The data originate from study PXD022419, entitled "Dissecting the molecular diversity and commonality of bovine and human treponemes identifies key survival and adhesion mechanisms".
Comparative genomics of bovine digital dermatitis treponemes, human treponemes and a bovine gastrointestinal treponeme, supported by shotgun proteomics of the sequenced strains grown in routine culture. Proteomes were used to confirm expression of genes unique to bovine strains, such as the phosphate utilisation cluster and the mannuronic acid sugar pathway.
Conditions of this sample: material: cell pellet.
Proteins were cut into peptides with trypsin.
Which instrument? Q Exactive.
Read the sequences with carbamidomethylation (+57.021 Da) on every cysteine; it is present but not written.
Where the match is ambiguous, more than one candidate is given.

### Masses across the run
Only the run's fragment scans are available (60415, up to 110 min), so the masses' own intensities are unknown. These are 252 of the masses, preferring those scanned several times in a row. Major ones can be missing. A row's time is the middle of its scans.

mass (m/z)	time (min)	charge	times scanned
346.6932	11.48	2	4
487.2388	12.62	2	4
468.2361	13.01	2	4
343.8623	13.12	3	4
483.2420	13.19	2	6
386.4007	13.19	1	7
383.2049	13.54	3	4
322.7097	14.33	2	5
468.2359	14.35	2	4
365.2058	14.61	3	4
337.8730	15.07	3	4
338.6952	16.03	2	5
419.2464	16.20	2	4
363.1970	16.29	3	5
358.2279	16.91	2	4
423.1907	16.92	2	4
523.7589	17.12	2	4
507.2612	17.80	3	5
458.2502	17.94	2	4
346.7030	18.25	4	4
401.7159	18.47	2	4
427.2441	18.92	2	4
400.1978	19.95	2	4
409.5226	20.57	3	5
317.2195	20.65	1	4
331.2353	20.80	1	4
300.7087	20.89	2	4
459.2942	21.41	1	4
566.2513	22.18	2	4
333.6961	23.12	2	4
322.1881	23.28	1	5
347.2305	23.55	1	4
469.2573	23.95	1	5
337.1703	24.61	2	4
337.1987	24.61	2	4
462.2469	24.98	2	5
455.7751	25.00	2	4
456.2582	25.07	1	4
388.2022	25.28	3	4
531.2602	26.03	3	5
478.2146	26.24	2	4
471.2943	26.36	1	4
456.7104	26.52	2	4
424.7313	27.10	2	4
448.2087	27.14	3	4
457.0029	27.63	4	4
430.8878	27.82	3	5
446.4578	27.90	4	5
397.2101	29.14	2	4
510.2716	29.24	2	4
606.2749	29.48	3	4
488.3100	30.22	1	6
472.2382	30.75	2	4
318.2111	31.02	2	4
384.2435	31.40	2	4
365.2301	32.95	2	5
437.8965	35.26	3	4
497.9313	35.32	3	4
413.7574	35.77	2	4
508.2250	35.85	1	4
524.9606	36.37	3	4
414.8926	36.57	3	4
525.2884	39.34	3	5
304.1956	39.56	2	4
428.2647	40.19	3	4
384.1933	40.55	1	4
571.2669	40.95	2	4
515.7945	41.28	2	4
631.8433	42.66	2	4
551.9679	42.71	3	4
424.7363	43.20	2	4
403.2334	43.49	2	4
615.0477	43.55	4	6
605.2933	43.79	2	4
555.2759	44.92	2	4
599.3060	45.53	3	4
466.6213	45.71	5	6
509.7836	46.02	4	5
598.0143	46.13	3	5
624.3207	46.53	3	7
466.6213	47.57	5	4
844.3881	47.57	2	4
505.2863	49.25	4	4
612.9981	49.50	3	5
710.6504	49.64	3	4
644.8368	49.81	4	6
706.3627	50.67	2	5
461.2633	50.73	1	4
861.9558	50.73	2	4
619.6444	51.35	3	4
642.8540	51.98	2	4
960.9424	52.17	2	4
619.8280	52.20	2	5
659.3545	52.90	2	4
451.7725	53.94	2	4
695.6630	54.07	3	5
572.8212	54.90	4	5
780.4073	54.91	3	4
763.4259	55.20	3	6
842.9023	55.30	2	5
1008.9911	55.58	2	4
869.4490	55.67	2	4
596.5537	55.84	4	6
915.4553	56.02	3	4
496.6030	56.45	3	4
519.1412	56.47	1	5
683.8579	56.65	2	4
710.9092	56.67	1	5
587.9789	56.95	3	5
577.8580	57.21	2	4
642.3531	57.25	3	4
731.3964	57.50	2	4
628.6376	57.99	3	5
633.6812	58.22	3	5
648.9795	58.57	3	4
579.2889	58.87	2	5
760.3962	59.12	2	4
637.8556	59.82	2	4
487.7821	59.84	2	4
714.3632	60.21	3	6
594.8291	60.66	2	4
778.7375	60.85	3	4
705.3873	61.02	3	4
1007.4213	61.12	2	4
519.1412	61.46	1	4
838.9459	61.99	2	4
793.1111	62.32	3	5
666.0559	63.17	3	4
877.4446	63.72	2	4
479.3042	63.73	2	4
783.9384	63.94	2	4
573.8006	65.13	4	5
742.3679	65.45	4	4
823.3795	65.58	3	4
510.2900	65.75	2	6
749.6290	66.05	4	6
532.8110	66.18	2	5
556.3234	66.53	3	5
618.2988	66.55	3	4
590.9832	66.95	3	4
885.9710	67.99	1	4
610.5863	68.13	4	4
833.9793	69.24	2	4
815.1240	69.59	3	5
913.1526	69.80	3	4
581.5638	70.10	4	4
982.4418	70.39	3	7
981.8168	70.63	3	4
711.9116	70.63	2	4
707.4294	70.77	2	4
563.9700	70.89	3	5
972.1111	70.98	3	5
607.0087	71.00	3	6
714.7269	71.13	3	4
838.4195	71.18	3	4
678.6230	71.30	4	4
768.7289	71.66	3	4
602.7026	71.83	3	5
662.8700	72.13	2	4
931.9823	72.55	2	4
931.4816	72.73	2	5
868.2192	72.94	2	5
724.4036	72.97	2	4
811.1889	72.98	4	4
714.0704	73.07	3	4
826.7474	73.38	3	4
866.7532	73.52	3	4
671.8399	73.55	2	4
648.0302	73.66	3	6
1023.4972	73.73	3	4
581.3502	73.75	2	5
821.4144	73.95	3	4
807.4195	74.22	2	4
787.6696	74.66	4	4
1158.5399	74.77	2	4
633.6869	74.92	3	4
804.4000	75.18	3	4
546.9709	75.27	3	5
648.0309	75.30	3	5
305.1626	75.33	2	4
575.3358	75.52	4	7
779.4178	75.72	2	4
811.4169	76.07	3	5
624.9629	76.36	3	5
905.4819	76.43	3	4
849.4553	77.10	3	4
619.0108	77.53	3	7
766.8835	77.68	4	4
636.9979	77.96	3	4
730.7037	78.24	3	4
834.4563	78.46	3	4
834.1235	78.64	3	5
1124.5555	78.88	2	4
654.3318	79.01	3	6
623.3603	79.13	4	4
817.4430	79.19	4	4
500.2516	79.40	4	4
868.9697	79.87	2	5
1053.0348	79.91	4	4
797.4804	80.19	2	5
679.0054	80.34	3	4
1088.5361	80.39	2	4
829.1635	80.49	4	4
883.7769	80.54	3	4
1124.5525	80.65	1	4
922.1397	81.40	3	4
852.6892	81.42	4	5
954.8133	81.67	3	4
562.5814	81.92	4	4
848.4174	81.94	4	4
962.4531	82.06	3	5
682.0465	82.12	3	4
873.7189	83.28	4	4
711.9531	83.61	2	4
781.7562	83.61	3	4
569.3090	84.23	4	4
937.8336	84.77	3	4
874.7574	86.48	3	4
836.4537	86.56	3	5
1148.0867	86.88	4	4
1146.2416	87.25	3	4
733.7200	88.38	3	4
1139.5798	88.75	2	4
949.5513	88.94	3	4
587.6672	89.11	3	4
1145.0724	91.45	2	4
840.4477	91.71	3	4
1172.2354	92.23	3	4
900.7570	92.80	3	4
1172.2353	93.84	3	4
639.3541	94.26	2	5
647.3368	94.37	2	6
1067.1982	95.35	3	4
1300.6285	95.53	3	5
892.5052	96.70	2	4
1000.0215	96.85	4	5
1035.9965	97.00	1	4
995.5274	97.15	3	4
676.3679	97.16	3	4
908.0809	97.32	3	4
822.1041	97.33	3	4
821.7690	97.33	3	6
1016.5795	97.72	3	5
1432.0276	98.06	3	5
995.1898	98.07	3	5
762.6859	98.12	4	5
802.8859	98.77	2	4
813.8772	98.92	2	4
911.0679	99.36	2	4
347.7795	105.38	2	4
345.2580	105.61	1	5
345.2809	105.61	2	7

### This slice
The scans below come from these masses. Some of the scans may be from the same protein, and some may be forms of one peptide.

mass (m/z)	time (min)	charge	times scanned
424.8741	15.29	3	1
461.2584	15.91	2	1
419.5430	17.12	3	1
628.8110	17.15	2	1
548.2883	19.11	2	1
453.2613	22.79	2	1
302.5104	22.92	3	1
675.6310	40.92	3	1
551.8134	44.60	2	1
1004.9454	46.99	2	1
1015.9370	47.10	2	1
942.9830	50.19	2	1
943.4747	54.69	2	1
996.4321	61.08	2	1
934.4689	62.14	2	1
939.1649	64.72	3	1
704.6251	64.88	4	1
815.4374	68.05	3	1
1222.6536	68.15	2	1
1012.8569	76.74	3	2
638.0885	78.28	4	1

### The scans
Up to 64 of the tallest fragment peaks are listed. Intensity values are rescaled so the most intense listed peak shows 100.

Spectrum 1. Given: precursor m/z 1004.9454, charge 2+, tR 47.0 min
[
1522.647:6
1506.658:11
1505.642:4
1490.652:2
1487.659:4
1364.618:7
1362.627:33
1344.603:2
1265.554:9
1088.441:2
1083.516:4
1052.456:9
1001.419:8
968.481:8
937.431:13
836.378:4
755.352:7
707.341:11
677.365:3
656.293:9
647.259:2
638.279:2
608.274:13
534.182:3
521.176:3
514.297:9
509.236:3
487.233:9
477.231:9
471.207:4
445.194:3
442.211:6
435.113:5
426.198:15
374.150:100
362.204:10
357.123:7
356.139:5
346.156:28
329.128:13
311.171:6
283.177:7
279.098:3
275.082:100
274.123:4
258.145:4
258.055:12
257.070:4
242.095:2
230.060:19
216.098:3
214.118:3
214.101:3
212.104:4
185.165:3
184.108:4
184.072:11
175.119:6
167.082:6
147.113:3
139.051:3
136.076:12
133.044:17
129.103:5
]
Candidate sequences: {"CNVICPGGVDTEVMDSQK": "99%"}
Protein: Oxidoreductase, short chain dehydrogenase/reductase family protein (FUT82_04375, A0A0B7GW07, Treponema phagedenis)
Assignments: 129.103 y1-H2O, 133.044 a1, 147.113 y1, 212.104 internal PGG, 214.118 internal NV, 216.098 internal SQ, 257.070 b2-H2O, 258.055 b2-NH3, 258.145 y2-NH3, 274.123 internal IC, 275.082 b2, 311.171 internal PGGV, 346.156 a3, 356.139 b3-H2O, 357.123 b3-NH3, 362.204 y3, 374.150 b3, 426.198 internal PGGVD, 445.194 internal VDTE, 477.231 y4, 487.233 b4, 608.274 y5, 647.259 b5, 707.341 y6, 836.378 y7, 937.431 y8, 1052.456 y9, 1265.554 y12, 1344.603 y13-H2O, 1362.627 y13, 1505.642 y14-NH3, 1522.647 y14

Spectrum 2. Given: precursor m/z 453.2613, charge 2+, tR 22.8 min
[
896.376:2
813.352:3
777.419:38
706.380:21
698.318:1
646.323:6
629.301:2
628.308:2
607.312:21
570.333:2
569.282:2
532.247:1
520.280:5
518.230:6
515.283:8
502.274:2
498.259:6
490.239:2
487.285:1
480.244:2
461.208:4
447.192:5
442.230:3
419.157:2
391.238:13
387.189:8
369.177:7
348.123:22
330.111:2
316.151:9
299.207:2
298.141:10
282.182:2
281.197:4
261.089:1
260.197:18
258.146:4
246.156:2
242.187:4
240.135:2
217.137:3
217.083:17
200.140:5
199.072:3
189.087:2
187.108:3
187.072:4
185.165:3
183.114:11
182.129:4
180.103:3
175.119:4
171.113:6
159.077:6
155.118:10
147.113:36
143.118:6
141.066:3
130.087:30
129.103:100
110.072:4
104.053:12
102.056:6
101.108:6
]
Candidate sequences: {"KAVSEMLK": "99%"}
Protein: Oxidoreductase, short chain dehydrogenase/reductase family protein (FUT82_04375, A0A0B7GW07, Treponema phagedenis)
Assignments: 101.108 a1, 102.056 imm E, 104.053 imm M, 129.103 y1-H2O, 130.087 y1-NH3, 143.118 internal AV-CO, 147.113 y1, 171.113 internal AV, 182.129 b2-H2O, 183.114 b2-NH3, 187.108 internal VS, 189.087 internal SE-CO, 199.072 internal SE-H2O, 200.140 b2, 217.083 internal SE, 242.187 y2-H2O, 258.146 b5²⁺, 260.197 y2, 261.089 internal EM, 281.197 b3-H2O, 282.182 b3-NH3, 298.141 internal VSE-H2O, 299.207 b3, 316.151 internal VSE, 330.111 internal SEM-H2O, 348.123 internal SEM, 387.189 internal AVSE, 391.238 y3, 447.192 internal VSEM, 461.208 internal SEML, 487.285 a5, 498.259 b5-NH3, 502.274 y4-H2O, 515.283 b5, 520.280 y4, 607.312 y5, 628.308 b6-H2O, 629.301 b6-NH3, 646.323 b6, 706.380 y6, 777.419 y7

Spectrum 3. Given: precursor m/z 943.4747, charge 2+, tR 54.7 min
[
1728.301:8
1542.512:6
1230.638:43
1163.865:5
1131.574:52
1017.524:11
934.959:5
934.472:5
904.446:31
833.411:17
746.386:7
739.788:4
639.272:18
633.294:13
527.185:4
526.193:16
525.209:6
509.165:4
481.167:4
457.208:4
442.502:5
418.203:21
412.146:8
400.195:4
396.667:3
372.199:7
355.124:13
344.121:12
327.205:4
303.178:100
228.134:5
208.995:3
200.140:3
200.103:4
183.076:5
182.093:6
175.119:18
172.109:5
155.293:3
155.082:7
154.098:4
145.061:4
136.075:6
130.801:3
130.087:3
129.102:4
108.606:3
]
Candidate sequences: {"QADGGNIVNIASIGGTN(deam)GAR": "99%"}
Protein: Oxidoreductase, short chain dehydrogenase/reductase family protein (FUT82_04375, A0A0B7GW07, Treponema phagedenis)
Assignments: 172.109 a2, 175.119 y1, 182.093 b2-H2O, 183.076 b2-NH3, 200.103 b2, 200.140 internal NI-CO, 228.134 internal NI, 303.178 y3, 327.205 internal NIV, 344.121 internal DGGN, 355.124 b4-NH3, 400.195 y4-H2O, 412.146 b5-NH3, 418.203 y4, 525.209 b6-H2O, 526.193 b6-NH3, 633.294 y7, 639.272 b7-NH3, 746.386 y8, 833.411 y9, 904.446 y10, 934.472 prec-H2O²⁺, 934.959 prec-NH3²⁺, 1017.524 y11, 1131.574 y12, 1230.638 y13

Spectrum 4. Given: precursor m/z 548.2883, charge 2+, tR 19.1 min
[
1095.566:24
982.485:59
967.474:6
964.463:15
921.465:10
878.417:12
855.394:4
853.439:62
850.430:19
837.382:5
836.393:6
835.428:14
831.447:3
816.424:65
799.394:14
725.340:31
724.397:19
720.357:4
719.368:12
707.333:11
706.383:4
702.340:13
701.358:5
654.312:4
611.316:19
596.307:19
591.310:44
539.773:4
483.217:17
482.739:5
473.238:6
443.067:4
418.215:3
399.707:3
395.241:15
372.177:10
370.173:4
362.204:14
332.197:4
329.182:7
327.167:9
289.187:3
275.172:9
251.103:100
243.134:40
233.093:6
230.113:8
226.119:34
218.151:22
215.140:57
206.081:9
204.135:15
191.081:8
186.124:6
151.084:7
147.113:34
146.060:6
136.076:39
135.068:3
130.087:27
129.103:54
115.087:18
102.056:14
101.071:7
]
Candidate sequences: {"LEELKNEAK and a sodium ion in place of a proton (+21.982 Da), position not fixed by the fragments": "90%"}
Protein: Oxidoreductase, short chain dehydrogenase/reductase family protein (FUT82_04375, A0A0B7GW07, Treponema phagedenis)
Assignments: 102.056 imm E, 129.103 y1-H2O, 130.087 y1-NH3, 147.113 y1, 215.140 a2, 218.151 y2, 243.134 b2, 372.177 b3, 418.215 y7-H2O²⁺, 482.739 y8-H2O²⁺, 483.217 y4, 539.773 prec-NH3²⁺, 611.316 y5, 706.383 y6-H2O, 724.397 y6, 835.428 y7-H2O, 850.430 a7, 853.439 y7, 878.417 b7, 964.463 y8-H2O, 982.485 y8, 1095.566 prec

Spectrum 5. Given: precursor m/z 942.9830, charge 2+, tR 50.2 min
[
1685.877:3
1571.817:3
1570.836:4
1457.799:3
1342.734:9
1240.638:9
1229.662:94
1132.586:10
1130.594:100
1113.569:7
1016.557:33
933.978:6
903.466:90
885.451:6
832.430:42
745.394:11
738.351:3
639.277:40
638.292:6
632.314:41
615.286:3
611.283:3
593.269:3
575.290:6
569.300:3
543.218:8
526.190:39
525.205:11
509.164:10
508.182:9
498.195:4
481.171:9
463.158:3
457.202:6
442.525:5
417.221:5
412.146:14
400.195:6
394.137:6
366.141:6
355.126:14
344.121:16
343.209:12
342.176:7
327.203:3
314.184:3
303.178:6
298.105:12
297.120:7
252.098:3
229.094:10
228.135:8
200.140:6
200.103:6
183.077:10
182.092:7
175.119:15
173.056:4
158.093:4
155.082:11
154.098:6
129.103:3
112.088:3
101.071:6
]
Relative to scan 3, the neutral mass is about 0.98 Da lighter. Shared peaks include scan 3's b2, y1 and y3. Moved by the same mass: scan 3's y4 to 417.221, y7 to 632.314, y8 to 745.394, y9 to 832.430, y10 to 903.466.
Candidate sequences: {"QADGGNIVNIASIGGTNGAR": "99%"}
Protein: Oxidoreductase, short chain dehydrogenase/reductase family protein (FUT82_04375, A0A0B7GW07, Treponema phagedenis)
Assignments: 101.071 a1, 112.088 imm R-NH3, 158.093 y1-NH3, 173.056 internal DG, 175.119 y1, 182.092 b2-H2O, 183.077 b2-NH3, 200.103 b2, 200.140 internal NI-CO, 228.135 internal NI, 229.094 internal GGN, 297.120 b3-H2O, 298.105 b3-NH3, 303.178 y3, 327.203 internal NIV, 342.176 internal GGNI, 344.121 internal DGGN, 355.126 b4-NH3, 400.195 y4-NH3, 412.146 b5-NH3, 417.221 y4, 525.205 b6-H2O, 526.190 b6-NH3, 543.218 b6, 575.290 y6, 615.286 y7-NH3, 632.314 y7, 638.292 b7-H2O, 639.277 b7-NH3, 738.351 b8-NH3, 745.394 y8, 832.430 y9, 885.451 y10-H2O, 903.466 y10, 933.978 prec-H2O²⁺, 1016.557 y11, 1113.569 y12-NH3, 1130.594 y12, 1229.662 y13, 1342.734 y14, 1570.836 y17, 1685.877 y18

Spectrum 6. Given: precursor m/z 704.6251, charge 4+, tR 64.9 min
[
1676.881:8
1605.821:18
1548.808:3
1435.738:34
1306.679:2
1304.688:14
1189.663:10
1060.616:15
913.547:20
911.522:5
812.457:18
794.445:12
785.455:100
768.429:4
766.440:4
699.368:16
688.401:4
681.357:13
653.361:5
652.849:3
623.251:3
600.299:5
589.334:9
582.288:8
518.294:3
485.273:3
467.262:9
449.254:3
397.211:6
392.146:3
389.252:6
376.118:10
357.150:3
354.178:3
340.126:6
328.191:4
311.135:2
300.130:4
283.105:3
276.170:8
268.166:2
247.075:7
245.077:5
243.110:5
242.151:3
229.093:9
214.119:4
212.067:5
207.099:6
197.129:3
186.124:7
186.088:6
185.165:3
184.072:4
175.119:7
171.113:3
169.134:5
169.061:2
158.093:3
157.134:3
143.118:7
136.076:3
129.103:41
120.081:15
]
Candidate sequences: {"EGGKIDVLVNNAGIMDEFKPVAEITR": "99%"}
Protein: Oxidoreductase, short chain dehydrogenase/reductase family protein (FUT82_04375, A0A0B7GW07, Treponema phagedenis)
Assignments: 120.081 imm F, 143.118 internal GI-CO, 158.093 y1-NH3, 169.061 b2-H2O, 169.134 internal PV-CO, 171.113 internal GI, 175.119 y1, 186.088 internal NA, 186.124 y3-H2O²⁺, 197.129 internal PV, 214.119 internal VN, 229.093 internal NN, 242.151 internal AGI, 243.110 internal NAG, 245.077 internal DE, 247.075 internal MD, 268.166 internal PVA, 276.170 y2, 300.130 internal NNA, 354.178 b4-H2O, 357.150 internal NNAG, 376.118 internal MDE, 389.252 y3, 392.146 internal DEF, 397.211 internal PVAE, 467.262 b5-H2O, 485.273 b5, 518.294 y4, 582.288 b6-H2O, 589.334 y5, 600.299 b6, 652.849 y11²⁺, 681.357 b7-H2O, 688.401 y6, 699.368 b7, 768.429 y7-NH3, 785.455 y7, 794.445 b8-H2O, 812.457 b8, 911.522 b9, 913.547 y8, 1060.616 y9, 1189.663 y10, 1304.688 y11, 1306.679 y24-NH3²⁺, 1435.738 y12, 1548.808 y13, 1605.821 y14, 1676.881 y15

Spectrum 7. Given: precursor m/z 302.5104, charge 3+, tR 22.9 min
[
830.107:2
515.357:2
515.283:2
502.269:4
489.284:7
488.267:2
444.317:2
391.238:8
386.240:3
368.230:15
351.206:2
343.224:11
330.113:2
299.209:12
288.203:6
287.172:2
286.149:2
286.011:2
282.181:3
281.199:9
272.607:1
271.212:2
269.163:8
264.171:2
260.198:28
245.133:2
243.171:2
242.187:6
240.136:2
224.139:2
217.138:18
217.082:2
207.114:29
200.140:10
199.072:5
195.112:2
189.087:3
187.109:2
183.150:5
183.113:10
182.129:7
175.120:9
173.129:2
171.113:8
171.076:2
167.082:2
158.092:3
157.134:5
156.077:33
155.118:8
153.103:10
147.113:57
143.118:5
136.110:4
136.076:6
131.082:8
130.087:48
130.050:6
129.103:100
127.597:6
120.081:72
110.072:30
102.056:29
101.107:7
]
Same neutral mass as scan 2, at another charge and at about the same time. Shared peaks include that scan's b2, b3, b5, y1, y2 and y3.
Candidate sequences: {"KAVSEMLK": "99%"}
Protein: Oxidoreductase, short chain dehydrogenase/reductase family protein (FUT82_04375, A0A0B7GW07, Treponema phagedenis)
Assignments: 101.107 a1, 102.056 imm E, 129.103 y1-H2O, 130.087 y1-NH3, 147.113 y1, 182.129 b2-H2O, 183.113 b2-NH3, 200.140 b2, 242.187 y2-H2O, 243.171 y2-NH3, 260.198 y2, 271.212 a3, 281.199 b3-H2O, 282.181 b3-NH3, 299.209 b3, 368.230 b4-H2O, 386.240 b4, 391.238 y3, 502.269 y4-H2O, 515.283 b5

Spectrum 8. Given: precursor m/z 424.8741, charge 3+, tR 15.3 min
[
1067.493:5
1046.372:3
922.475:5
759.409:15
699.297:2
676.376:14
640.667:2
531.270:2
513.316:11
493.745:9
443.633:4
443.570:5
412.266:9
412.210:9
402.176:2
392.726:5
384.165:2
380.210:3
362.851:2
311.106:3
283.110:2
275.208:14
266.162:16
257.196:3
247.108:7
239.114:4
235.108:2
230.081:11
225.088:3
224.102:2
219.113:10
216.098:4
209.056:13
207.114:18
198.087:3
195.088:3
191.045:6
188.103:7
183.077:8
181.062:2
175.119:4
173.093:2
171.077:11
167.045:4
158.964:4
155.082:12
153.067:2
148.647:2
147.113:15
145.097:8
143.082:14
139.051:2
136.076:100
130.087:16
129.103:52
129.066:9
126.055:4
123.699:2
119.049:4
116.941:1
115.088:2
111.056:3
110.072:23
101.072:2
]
Candidate sequences: {"NTAYM(ox)YTHKK": "99%"}
Protein: Oxidoreductase, short chain dehydrogenase/reductase family protein (FUT82_04375, A0A0B7GW07, Treponema phagedenis)
Assignments: 110.072 imm H, 129.103 y1-H2O, 130.087 y1-NH3, 136.076 imm Y, 145.097 internal TA-CO, 147.113 y1, 155.082 internal TA-H2O, 173.093 internal TA, 188.103 a2, 198.087 b2-H2O, 207.114 internal AY-CO, 216.098 b2, 235.108 internal AY, 239.114 internal TH, 257.196 y2-H2O, 266.162 internal HK, 275.208 y2, 283.110 internal YM(ox)-CO, 311.106 internal YM(ox), 380.210 y6-CH4SO²⁺, 384.165 internal YTH-H2O, 402.176 internal YTH, 412.210 y6²⁺, 412.266 y3, 493.745 y7²⁺, 513.316 y4, 676.376 y5, 922.475 y7-CH4SO

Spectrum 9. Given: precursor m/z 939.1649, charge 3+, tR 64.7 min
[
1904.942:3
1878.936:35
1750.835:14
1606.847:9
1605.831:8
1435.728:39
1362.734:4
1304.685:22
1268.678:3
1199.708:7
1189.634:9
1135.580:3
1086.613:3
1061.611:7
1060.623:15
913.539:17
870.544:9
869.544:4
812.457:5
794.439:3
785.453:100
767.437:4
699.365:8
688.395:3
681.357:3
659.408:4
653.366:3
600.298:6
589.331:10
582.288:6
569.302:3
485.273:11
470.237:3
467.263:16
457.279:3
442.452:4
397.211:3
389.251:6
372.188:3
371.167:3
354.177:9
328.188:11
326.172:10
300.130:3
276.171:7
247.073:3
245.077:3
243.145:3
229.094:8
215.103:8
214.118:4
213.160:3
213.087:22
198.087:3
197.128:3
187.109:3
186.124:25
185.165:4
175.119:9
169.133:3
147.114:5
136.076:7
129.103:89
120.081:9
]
Same neutral mass as scan 6, in a different charge state and at about the same time. Shared peaks include that scan's y5, y6, y7, y8, y9, y11, y12 and y14.
Candidate sequences: {"EGGKIDVLVNNAGIMDEFKPVAEITR": "99%"}
Protein: Oxidoreductase, short chain dehydrogenase/reductase family protein (FUT82_04375, A0A0B7GW07, Treponema phagedenis)
Assignments: 120.081 imm F, 169.133 internal PV-CO, 175.119 y1, 185.165 internal VL-CO, 186.124 y3-H2O²⁺, 187.109 internal DV-CO, 197.128 internal PV, 213.160 internal VL, 214.118 internal VN, 215.103 internal DV, 229.094 internal NN, 243.145 internal GGK, 245.077 internal DE, 247.073 internal MD, 276.171 y2, 300.130 internal NNA, 328.188 internal IDV, 354.177 b4-H2O, 372.188 b4, 389.251 y3, 397.211 internal PVAE, 457.279 y8²⁺, 467.263 b5-H2O, 485.273 b5, 582.288 b6-H2O, 589.331 y5, 600.298 b6, 681.357 b7-H2O, 688.395 y6, 699.365 b7, 767.437 y7-H2O, 785.453 y7, 794.439 b8-H2O, 812.457 b8, 913.539 y8, 1060.623 y9, 1304.685 y11, 1362.734 b14-H2O, 1435.728 y12, 1605.831 y14, 1606.847 y14 M+1, 1904.942 y17

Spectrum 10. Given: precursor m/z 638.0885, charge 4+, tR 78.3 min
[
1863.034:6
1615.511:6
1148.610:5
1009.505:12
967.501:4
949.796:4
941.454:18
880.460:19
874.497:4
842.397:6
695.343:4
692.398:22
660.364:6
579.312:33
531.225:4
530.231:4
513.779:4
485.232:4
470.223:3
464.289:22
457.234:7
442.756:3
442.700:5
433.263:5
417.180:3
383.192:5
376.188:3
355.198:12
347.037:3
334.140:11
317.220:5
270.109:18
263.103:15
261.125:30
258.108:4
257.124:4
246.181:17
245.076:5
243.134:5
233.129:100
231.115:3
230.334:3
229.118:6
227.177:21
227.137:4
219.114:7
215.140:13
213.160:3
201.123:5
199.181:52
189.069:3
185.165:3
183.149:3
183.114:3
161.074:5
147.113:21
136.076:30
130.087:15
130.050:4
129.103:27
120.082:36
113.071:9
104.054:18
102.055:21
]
Candidate sequences: {"ILPYPGDISKDEVIEGMIDFAVK": "90%"}
Protein: Oxidoreductase, short chain dehydrogenase/reductase family protein (FUT82_04375, A0A0B7GW07, Treponema phagedenis)
Assignments: 102.055 imm E, 104.054 imm M, 120.082 imm F, 129.103 y1-H2O, 130.087 y1-NH3, 136.076 imm Y, 147.113 y1, 161.074 internal GM-CO, 183.114 internal IS-H2O, 185.165 internal VI-CO, 189.069 internal GM, 199.181 a2, 201.123 internal IS, 213.160 internal VI, 215.140 internal IE-CO, 219.114 internal FA, 227.177 b2, 229.118 internal DI, 233.129 internal PY-CO, 243.134 internal IE, 245.076 internal DE, 246.181 y2, 261.125 internal PY, 263.103 internal DF, 270.109 internal PGD, 317.220 y3, 334.140 internal DFA, 376.188 internal IDF, 383.192 internal PGDI, 417.180 internal GMID, 457.234 internal DEVI, 464.289 y4, 470.223 internal PGDIS, 579.312 y5, 692.398 y6, 880.460 y8, 1009.505 y9

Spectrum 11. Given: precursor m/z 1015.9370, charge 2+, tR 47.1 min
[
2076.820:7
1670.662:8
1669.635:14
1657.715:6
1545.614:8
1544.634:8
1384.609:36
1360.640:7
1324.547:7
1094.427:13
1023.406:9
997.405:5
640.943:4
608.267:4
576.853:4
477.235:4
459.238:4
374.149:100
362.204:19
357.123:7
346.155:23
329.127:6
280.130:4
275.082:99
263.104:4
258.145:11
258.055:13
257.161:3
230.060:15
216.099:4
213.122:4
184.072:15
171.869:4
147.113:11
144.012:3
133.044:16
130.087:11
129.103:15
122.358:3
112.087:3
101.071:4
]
Compared with scan 1, this peptide measures about 21.98 Da heavier. Shared peaks include scan 1's b2, b3, y1, y3, y4 and y5. Shifted by that mass: scan 1's y13 to 1384.609, y14 to 1544.634.
Candidate sequences: {"CNVICPGGVDTEVMDSQK + a sodium ion in place of a proton (+21.982 Da) (site open)": "90%"}
Protein: Oxidoreductase, short chain dehydrogenase/reductase family protein (FUT82_04375, A0A0B7GW07, Treponema phagedenis)
Assignments: 101.071 imm Q, 129.103 y1-H2O, 130.087 y1-NH3, 133.044 a1, 147.113 y1, 216.099 internal SQ, 257.161 y2-H2O, 258.055 b2-NH3, 258.145 y2-NH3, 275.082 b2, 346.155 a3, 357.123 b3-NH3, 362.204 y3, 374.149 b3, 477.235 y4, 608.267 y5, 1094.427 b10, 1324.547 b12, 1384.609 y13, 1544.634 y14, 1657.715 y15, 1669.635 b15

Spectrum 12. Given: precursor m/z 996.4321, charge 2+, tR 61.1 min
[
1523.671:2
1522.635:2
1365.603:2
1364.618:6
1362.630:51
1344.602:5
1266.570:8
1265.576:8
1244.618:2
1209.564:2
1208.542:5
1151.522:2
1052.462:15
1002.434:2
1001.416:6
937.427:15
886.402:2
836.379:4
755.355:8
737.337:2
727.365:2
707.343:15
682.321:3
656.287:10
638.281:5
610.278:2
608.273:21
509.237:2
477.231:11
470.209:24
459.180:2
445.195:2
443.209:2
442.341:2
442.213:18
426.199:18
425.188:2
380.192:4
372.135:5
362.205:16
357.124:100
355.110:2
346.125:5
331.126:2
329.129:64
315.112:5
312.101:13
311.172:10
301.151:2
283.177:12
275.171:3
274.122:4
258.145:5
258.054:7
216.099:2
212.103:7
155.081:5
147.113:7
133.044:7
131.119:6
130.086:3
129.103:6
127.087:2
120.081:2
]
Relative to scan 1, this peptide measures about 17.03 Da lighter. The peaks in common include that scan's y5, y6, y7, y8, y9, y12, y13 and y14. Shifted by that mass: that scan's b2 to 258.054, b3 to 357.124, b4 to 470.209.
Candidate sequences: {"CN(-nh3)VICPGGVDTEVMDSQK": "75%"}
Protein: Oxidoreductase, short chain dehydrogenase/reductase family protein (FUT82_04375, A0A0B7GW07, Treponema phagedenis), if the peptide is right
Assignments: 127.087 internal PG-CO, 129.103 y1-H2O, 130.086 y1-NH3, 133.044 a1, 147.113 y1, 155.081 internal PG, 212.103 internal PGG, 216.099 internal SQ, 258.054 b2, 258.145 y2-NH3, 274.122 internal IC, 275.171 y2, 311.172 internal PGGV, 315.112 internal CPG, 329.129 a3, 331.126 internal DSQ, 346.125 internal DTE, 357.124 b3, 362.205 y3, 372.135 internal CPGG, 426.199 internal PGGVD, 442.213 a4, 445.195 internal VDTE, 470.209 b4, 477.231 y4, 608.273 y5, 707.343 y6, 836.379 y7, 937.427 y8, 1052.462 y9, 1151.522 y10, 1208.542 y11, 1265.576 y12, 1266.570 y12 M+1, 1344.602 y13-H2O, 1362.630 y13, 1522.635 y14

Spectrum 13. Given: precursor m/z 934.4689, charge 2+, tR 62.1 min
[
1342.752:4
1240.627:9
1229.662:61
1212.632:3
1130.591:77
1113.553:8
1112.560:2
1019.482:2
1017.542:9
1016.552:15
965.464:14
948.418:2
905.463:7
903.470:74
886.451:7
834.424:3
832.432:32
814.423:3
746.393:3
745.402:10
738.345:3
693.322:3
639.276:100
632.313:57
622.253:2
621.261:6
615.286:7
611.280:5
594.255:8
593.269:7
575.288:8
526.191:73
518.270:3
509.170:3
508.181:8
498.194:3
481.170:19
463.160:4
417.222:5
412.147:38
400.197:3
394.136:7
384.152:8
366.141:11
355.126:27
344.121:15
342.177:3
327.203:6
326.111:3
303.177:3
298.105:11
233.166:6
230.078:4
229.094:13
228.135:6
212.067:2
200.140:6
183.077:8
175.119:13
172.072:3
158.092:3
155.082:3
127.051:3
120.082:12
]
Compared with scan 5, the neutral mass is about 17.03 Da lighter. The peaks in common include scan 5's y7, y8, y9, y10, y11, y12, y13 and y14. Shifted by that mass: scan 5's b2 to 183.077, b6 to 526.191.
Candidate sequences: {"(pyro)-QADGGNIVNIASIGGTNGAR": "99%"}
Protein: Oxidoreductase, short chain dehydrogenase/reductase family protein (FUT82_04375, A0A0B7GW07, Treponema phagedenis)
Assignments: 155.082 a2, 158.092 y1-NH3, 172.072 internal GN, 175.119 y1, 183.077 b2, 200.140 internal NI-CO, 228.135 internal NI, 229.094 internal GGN, 230.078 internal DGG, 298.105 b3, 303.177 y3, 327.203 internal NIV, 342.177 internal GGNI, 344.121 internal DGGN, 355.126 b4, 384.152 a5, 394.136 b5-H2O, 400.197 y4-NH3, 412.147 b5, 417.222 y4, 498.194 a6, 508.181 b6-H2O, 518.270 y5, 526.191 b6, 575.288 y6, 611.280 a7, 615.286 y7-NH3, 621.261 b7-H2O, 622.253 b7-NH3, 632.313 y7, 639.276 b7, 738.345 b8, 745.402 y8, 814.423 y9-H2O, 832.432 y9, 834.424 y18-H2O²⁺, 903.470 y10, 965.464 b10, 1016.552 y11, 1019.482 b11-NH3, 1130.591 y12, 1212.632 y13-NH3, 1229.662 y13, 1342.752 y14

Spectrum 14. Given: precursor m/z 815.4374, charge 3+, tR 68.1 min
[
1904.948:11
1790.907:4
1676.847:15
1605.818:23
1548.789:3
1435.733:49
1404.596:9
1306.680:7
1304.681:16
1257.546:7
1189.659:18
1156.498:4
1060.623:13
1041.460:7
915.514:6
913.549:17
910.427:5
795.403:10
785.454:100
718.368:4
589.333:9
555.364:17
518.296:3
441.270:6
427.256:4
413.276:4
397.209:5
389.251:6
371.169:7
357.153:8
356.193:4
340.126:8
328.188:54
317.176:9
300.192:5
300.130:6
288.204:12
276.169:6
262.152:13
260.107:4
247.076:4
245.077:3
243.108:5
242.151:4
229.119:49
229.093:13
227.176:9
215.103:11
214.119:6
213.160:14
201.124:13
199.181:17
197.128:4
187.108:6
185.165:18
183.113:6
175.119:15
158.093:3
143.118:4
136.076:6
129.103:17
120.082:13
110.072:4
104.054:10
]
Relative to scan 6, the neutral mass is about 371.18 Da lighter. Recurring here: that scan's y8, y9, y10, y11, y12, y13, y14 and y15. Moved by the same mass: that scan's b6 to 229.119 (b2 here), b7 to 328.188 (b3 here), b8 to 441.270 (b4 here).
Candidate sequences: {"IDVLVNNAGIMDEFKPVAEITR": "99%"}
Protein: Oxidoreductase, short chain dehydrogenase/reductase family protein (FUT82_04375, A0A0B7GW07, Treponema phagedenis)
Assignments: 104.054 imm M, 120.082 imm F, 158.093 y1-NH3, 175.119 y1, 185.165 internal VL-CO, 187.108 internal DV-CO, 197.128 internal PV, 201.124 a2, 213.160 internal VL, 214.119 internal VN, 215.103 internal DV, 229.093 internal NN, 229.119 b2, 242.151 internal AGI, 243.108 internal NAG, 245.077 internal DE, 247.076 internal MD, 276.169 y2, 300.130 internal NNA, 300.192 a3, 328.188 b3, 356.193 internal NAGI, 357.153 internal NNAG, 389.251 y3, 397.209 internal PVAE, 413.276 a4, 427.256 internal DVLV, 441.270 b4, 518.296 y4, 589.333 y5, 718.368 y12²⁺, 785.454 y7, 913.549 y8, 1060.623 y9, 1189.659 y10, 1304.681 y11, 1435.733 y12, 1548.789 y13, 1605.818 y14, 1676.847 y15, 1790.907 y16, 1904.948 y17

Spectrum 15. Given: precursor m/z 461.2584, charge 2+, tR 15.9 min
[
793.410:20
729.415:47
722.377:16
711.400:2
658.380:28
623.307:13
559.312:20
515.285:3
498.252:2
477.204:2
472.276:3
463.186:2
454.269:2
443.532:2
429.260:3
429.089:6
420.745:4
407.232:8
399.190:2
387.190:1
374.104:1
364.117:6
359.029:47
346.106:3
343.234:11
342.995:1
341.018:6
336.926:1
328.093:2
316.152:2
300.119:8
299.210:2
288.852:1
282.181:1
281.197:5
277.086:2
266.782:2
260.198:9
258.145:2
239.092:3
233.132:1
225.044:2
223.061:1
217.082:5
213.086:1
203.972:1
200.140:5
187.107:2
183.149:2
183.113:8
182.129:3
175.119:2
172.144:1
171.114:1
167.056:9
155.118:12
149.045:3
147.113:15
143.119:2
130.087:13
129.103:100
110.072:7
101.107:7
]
Relative to scan 7, the neutral mass is about 15.99 Da heavier. Recurring here: that scan's b2, b3, b5, y1 and y2. Moved by the same mass: that scan's y3 to 407.232.
Candidate sequences: {"KAVSEM(ox)LK": "99%"}
Protein: Oxidoreductase, short chain dehydrogenase/reductase family protein (FUT82_04375, A0A0B7GW07, Treponema phagedenis)
Assignments: 101.107 a1, 129.103 y1-H2O, 130.087 y1-NH3, 147.113 y1, 172.144 a2, 182.129 b2-H2O, 183.113 b2-NH3, 200.140 b2, 258.145 b5²⁺, 260.198 y2, 281.197 b3-H2O, 282.181 b3-NH3, 299.210 b3, 316.152 internal VSE, 343.234 y3-CH4SO, 346.106 internal SEM(ox)-H2O, 364.117 internal SEM(ox), 387.190 internal AVSE, 407.232 y3, 429.260 prec-CH4SO²⁺, 463.186 internal VSEM(ox), 472.276 y4-CH4SO, 477.204 internal SEM(ox)L, 498.252 b5-NH3, 515.285 b5, 559.312 y5-CH4SO, 623.307 y5, 658.380 y6-CH4SO, 711.400 b7-CH4SO, 722.377 y6, 729.415 y7-CH4SO, 793.410 y7

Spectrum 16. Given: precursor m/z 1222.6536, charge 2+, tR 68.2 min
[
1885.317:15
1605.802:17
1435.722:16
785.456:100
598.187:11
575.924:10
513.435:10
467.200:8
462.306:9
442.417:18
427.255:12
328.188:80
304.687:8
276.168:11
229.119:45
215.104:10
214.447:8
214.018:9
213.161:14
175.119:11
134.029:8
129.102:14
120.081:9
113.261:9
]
The same neutral mass as scan 14, at another charge and at about the same time. Shared peaks include scan 14's b2, b3, y1, y2, y7 and y12.
Candidate sequences: {"IDVLVNNAGIMDEFKPVAEITR": "90%"}
Protein: Oxidoreductase, short chain dehydrogenase/reductase family protein (FUT82_04375, A0A0B7GW07, Treponema phagedenis)
Assignments: 120.081 imm F, 175.119 y1, 213.161 internal VL, 215.104 internal DV, 229.119 b2, 276.168 y2, 328.188 b3, 427.255 internal DVLV, 785.456 y7, 1435.722 y12

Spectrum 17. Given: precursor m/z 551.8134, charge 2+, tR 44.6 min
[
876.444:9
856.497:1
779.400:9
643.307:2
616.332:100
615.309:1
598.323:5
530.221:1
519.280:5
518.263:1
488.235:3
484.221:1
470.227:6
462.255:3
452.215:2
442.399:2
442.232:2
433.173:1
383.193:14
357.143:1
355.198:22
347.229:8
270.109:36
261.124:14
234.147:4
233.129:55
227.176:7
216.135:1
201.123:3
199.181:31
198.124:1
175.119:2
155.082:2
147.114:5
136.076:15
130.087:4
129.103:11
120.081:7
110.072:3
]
Candidate sequences: {"ILPYPGDISK": "99%"}
Protein: Oxidoreductase, short chain dehydrogenase/reductase family protein (FUT82_04375, A0A0B7GW07, Treponema phagedenis)
Assignments: 129.103 y1-H2O, 130.087 y1-NH3, 136.076 imm Y, 147.114 y1, 155.082 internal PG, 199.181 a2, 201.123 internal IS, 216.135 y2-H2O, 227.176 b2, 233.129 internal PY-CO, 234.147 y2, 261.124 internal PY, 270.109 internal PGD, 347.229 y3, 383.193 internal PGDI, 433.173 internal YPGD, 462.255 y4, 470.227 internal PGDIS, 519.280 y5, 598.323 y6-H2O, 616.332 y6, 643.307 internal PYPGDI, 779.400 y7, 876.444 y8

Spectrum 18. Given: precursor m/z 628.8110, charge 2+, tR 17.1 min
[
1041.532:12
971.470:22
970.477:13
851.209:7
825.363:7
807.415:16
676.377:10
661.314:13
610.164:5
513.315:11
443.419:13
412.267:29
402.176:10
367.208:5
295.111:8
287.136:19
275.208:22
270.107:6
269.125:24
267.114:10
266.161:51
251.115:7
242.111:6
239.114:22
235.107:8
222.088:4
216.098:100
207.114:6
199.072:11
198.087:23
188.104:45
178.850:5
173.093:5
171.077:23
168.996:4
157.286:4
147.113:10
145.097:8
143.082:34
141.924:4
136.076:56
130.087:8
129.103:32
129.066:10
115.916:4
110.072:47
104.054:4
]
Against scan 8, this peptide measures about 15.99 Da lighter. Shared peaks include that scan's b2, y1, y2, y3, y4 and y5.
Candidate sequences: {"NTAYMYTHKK": "99%"}
Protein: Oxidoreductase, short chain dehydrogenase/reductase family protein (FUT82_04375, A0A0B7GW07, Treponema phagedenis)
Assignments: 104.054 imm M, 110.072 imm H, 129.103 y1-H2O, 130.087 y1-NH3, 136.076 imm Y, 145.097 internal TA-CO, 147.113 y1, 173.093 internal TA, 188.104 a2, 198.087 b2-H2O, 199.072 b2-NH3, 207.114 internal AY-CO, 216.098 b2, 235.107 internal AY, 239.114 internal TH, 266.161 internal HK, 267.114 internal YM-CO, 269.125 b3-H2O, 270.107 b3-NH3, 275.208 y2, 287.136 b3, 295.111 internal YM, 367.208 internal THK, 402.176 internal YTH, 412.267 y3, 513.315 y4, 676.377 y5, 807.415 y6, 970.477 y7, 1041.532 y8

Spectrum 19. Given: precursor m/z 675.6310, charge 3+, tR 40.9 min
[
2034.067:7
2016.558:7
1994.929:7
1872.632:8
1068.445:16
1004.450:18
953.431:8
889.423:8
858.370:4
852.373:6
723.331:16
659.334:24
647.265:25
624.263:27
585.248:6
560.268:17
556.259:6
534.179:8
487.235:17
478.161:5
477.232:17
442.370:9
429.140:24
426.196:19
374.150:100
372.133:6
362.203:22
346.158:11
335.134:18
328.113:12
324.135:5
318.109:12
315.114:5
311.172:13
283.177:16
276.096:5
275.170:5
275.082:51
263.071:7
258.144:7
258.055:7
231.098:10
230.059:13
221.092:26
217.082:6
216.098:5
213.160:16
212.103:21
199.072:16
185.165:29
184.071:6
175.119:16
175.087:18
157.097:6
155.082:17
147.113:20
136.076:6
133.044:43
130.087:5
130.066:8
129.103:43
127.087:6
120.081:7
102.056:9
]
Compared with scan 1, this peptide measures about 15.99 Da heavier. Shared peaks include that scan's b2, b3, b4, b5, y1, y3 and y4. Moved by the same mass: scan 1's y5 to 624.263, y6 to 723.331, y7 to 852.373, y8 to 953.431, y9 to 1068.445.
Candidate sequences: {"CNVICPGGVDTEVM(ox)DSQK": "99%"}
Protein: Oxidoreductase, short chain dehydrogenase/reductase family protein (FUT82_04375, A0A0B7GW07, Treponema phagedenis)
Assignments: 102.056 imm E, 127.087 internal PG-CO, 129.103 y1-H2O, 130.087 y1-NH3, 133.044 a1, 147.113 y1, 155.082 internal PG, 157.097 internal GV, 185.165 internal VI-CO, 199.072 internal DT-H2O, 212.103 internal PGG, 213.160 internal VI, 216.098 internal SQ, 217.082 internal DT, 231.098 internal TE, 258.055 b2-NH3, 258.144 y2-NH3, 263.071 internal M(ox)D, 275.082 b2, 275.170 y2, 311.172 internal PGGV, 315.114 internal CPG, 346.158 a3, 362.203 y3, 372.133 internal CPGG, 374.150 b3, 426.196 internal PGGVD, 477.232 y4, 478.161 internal M(ox)DSQ, 487.235 b4, 560.268 y5-CH4SO, 624.263 y5, 647.265 b5, 659.334 y6-CH4SO, 723.331 y6, 852.373 y7, 858.370 b8, 889.423 y8-CH4SO, 953.431 y8, 1004.450 y9-CH4SO, 1068.445 y9

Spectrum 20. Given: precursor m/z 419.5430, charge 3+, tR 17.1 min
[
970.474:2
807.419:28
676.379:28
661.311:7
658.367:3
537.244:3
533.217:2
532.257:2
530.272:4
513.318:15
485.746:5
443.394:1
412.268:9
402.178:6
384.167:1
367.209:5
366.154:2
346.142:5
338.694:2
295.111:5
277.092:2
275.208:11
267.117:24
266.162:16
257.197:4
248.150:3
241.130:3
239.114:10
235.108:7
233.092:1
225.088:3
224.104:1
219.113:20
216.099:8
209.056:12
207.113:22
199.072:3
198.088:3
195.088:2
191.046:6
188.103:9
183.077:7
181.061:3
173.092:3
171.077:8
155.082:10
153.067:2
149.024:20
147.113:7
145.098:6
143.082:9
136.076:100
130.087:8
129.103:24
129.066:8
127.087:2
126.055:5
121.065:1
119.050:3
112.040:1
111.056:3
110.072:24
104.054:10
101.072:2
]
Same neutral mass as scan 18, at another charge and at about the same time. Recurring here: scan 18's b2, y1, y2, y3, y4, y5 and y6.
Candidate sequences: {"NTAYMYTHKK": "99%"}
Protein: Oxidoreductase, short chain dehydrogenase/reductase family protein (FUT82_04375, A0A0B7GW07, Treponema phagedenis)
Assignments: 104.054 imm M, 110.072 imm H, 129.103 y1-H2O, 130.087 y1-NH3, 136.076 imm Y, 145.098 internal TA-CO, 147.113 y1, 155.082 internal TA-H2O, 173.092 internal TA, 188.103 a2, 198.088 b2-H2O, 199.072 b2-NH3, 207.113 internal AY-CO, 216.099 b2, 235.108 internal AY, 239.114 internal TH, 257.197 y2-H2O, 266.162 internal HK, 267.117 internal YM-CO, 275.208 y2, 295.111 internal YM, 338.694 y5²⁺, 367.209 internal THK, 384.167 internal YTH-H2O, 402.178 internal YTH, 412.268 y3, 485.746 y7²⁺, 513.318 y4, 530.272 internal YTHK, 533.217 internal MYTH, 658.367 y5-H2O, 676.379 y5, 807.419 y6

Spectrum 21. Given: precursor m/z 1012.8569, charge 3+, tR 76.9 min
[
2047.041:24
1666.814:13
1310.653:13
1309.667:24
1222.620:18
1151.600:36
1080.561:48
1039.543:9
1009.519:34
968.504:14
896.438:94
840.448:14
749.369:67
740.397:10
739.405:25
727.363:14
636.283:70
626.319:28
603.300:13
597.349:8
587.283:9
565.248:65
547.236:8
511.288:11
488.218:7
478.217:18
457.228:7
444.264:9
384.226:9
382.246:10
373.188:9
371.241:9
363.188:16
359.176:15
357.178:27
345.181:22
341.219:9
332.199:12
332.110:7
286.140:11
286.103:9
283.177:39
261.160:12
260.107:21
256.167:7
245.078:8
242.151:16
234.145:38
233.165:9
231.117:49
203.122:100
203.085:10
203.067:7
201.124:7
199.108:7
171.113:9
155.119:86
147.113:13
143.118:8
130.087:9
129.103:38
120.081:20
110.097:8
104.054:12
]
Candidate sequences: {"VMAGLDSTITPGKVEDISAAALFLASDESK": "99%"}
Protein: Oxidoreductase, short chain dehydrogenase/reductase family protein (FUT82_04375, A0A0B7GW07, Treponema phagedenis)
Assignments: 104.054 imm M, 120.081 imm F, 129.103 y1-H2O, 130.087 y1-NH3, 143.118 internal GL-CO, 147.113 y1, 171.113 internal GL, 199.108 internal TP, 201.124 internal IS, 203.067 internal DS, 203.085 internal MA, 203.122 a2, 231.117 b2, 233.165 internal LF-CO, 234.145 y2, 242.151 internal AGL, 245.078 internal ED, 256.167 internal AAL, 260.107 internal MAG, 261.160 internal LF, 283.177 internal PGK, 286.140 internal GLD, 332.110 internal SDE, 332.199 internal ALF, 345.181 y3-H2O, 357.178 internal AGLD, 359.176 b4, 363.188 y3, 373.188 internal MAGL, 382.246 internal PGKV, 384.226 internal TPGK, 457.228 internal VEDI, 478.217 y4, 511.288 internal PGKVE, 547.236 y5-H2O, 565.248 y5, 587.283 b6, 603.300 y12-NH3²⁺, 626.319 internal PGKVED, 636.283 y6, 749.369 y7, 896.438 y8, 1009.519 y9, 1080.561 y10, 1151.600 y11, 1222.620 y12, 1309.667 y13, 1666.814 y16

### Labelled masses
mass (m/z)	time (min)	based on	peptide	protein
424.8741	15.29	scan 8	NTAYM(ox)YTHKK	Oxidoreductase, short chain dehydrogenase/reductase family protein (A0A0B7GW07)
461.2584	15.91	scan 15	KAVSEM(ox)LK	Oxidoreductase, short chain dehydrogenase/reductase family protein (A0A0B7GW07)
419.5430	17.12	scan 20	NTAYMYTHKK	Oxidoreductase, short chain dehydrogenase/reductase family protein (A0A0B7GW07)
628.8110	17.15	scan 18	NTAYMYTHKK	Oxidoreductase, short chain dehydrogenase/reductase family protein (A0A0B7GW07)
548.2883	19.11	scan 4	LEELKNEAK + a sodium ion in place of a proton (+21.982 Da) (site open)	Oxidoreductase, short chain dehydrogenase/reductase family protein (A0A0B7GW07)
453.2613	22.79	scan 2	KAVSEMLK	Oxidoreductase, short chain dehydrogenase/reductase family protein (A0A0B7GW07)
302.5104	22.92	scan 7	KAVSEMLK	Oxidoreductase, short chain dehydrogenase/reductase family protein (A0A0B7GW07)
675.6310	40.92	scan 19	CNVICPGGVDTEVM(ox)DSQK	Oxidoreductase, short chain dehydrogenase/reductase family protein (A0A0B7GW07)
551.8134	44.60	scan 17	ILPYPGDISK	Oxidoreductase, short chain dehydrogenase/reductase family protein (A0A0B7GW07)
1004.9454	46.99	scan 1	CNVICPGGVDTEVMDSQK	Oxidoreductase, short chain dehydrogenase/reductase family protein (A0A0B7GW07)
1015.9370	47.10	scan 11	CNVICPGGVDTEVMDSQK plus a sodium ion in place of a proton (+21.982 Da), site not determined	Oxidoreductase, short chain dehydrogenase/reductase family protein (A0A0B7GW07)
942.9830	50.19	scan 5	QADGGNIVNIASIGGTNGAR	Oxidoreductase, short chain dehydrogenase/reductase family protein (A0A0B7GW07)
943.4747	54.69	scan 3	QADGGNIVNIASIGGTN(deam)GAR	Oxidoreductase, short chain dehydrogenase/reductase family protein (A0A0B7GW07)
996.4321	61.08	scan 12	CN(-nh3)VICPGGVDTEVMDSQK (uncertain)	Oxidoreductase, short chain dehydrogenase/reductase family protein (A0A0B7GW07), if the peptide is right
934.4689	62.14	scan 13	(pyro)-QADGGNIVNIASIGGTNGAR	Oxidoreductase, short chain dehydrogenase/reductase family protein (A0A0B7GW07)
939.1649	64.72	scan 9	EGGKIDVLVNNAGIMDEFKPVAEITR	Oxidoreductase, short chain dehydrogenase/reductase family protein (A0A0B7GW07)
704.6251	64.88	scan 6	EGGKIDVLVNNAGIMDEFKPVAEITR	Oxidoreductase, short chain dehydrogenase/reductase family protein (A0A0B7GW07)
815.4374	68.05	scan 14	IDVLVNNAGIMDEFKPVAEITR	Oxidoreductase, short chain dehydrogenase/reductase family protein (A0A0B7GW07)
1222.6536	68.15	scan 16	IDVLVNNAGIMDEFKPVAEITR	Oxidoreductase, short chain dehydrogenase/reductase family protein (A0A0B7GW07)
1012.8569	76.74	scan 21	VMAGLDSTITPGKVEDISAAALFLASDESK	Oxidoreductase, short chain dehydrogenase/reductase family protein (A0A0B7GW07)
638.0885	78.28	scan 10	ILPYPGDISKDEVIEGMIDFAVK	Oxidoreductase, short chain dehydrogenase/reductase family protein (A0A0B7GW07)

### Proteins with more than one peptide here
- Scans 1, 2, 3, 4, 5, 6, 7, 8, 9, 10, 11, 13, 14, 15, 16, 17, 18, 19, 20 and 21: 10 peptides of Oxidoreductase, short chain dehydrogenase/reductase family protein (FUT82_04375, A0A0B7GW07, Treponema phagedenis). These scans cover residues 42-50, 56-104, 124-151, 169-178, 181-198 and 208-237 of its 253 residues. Scan 12 may belong here too.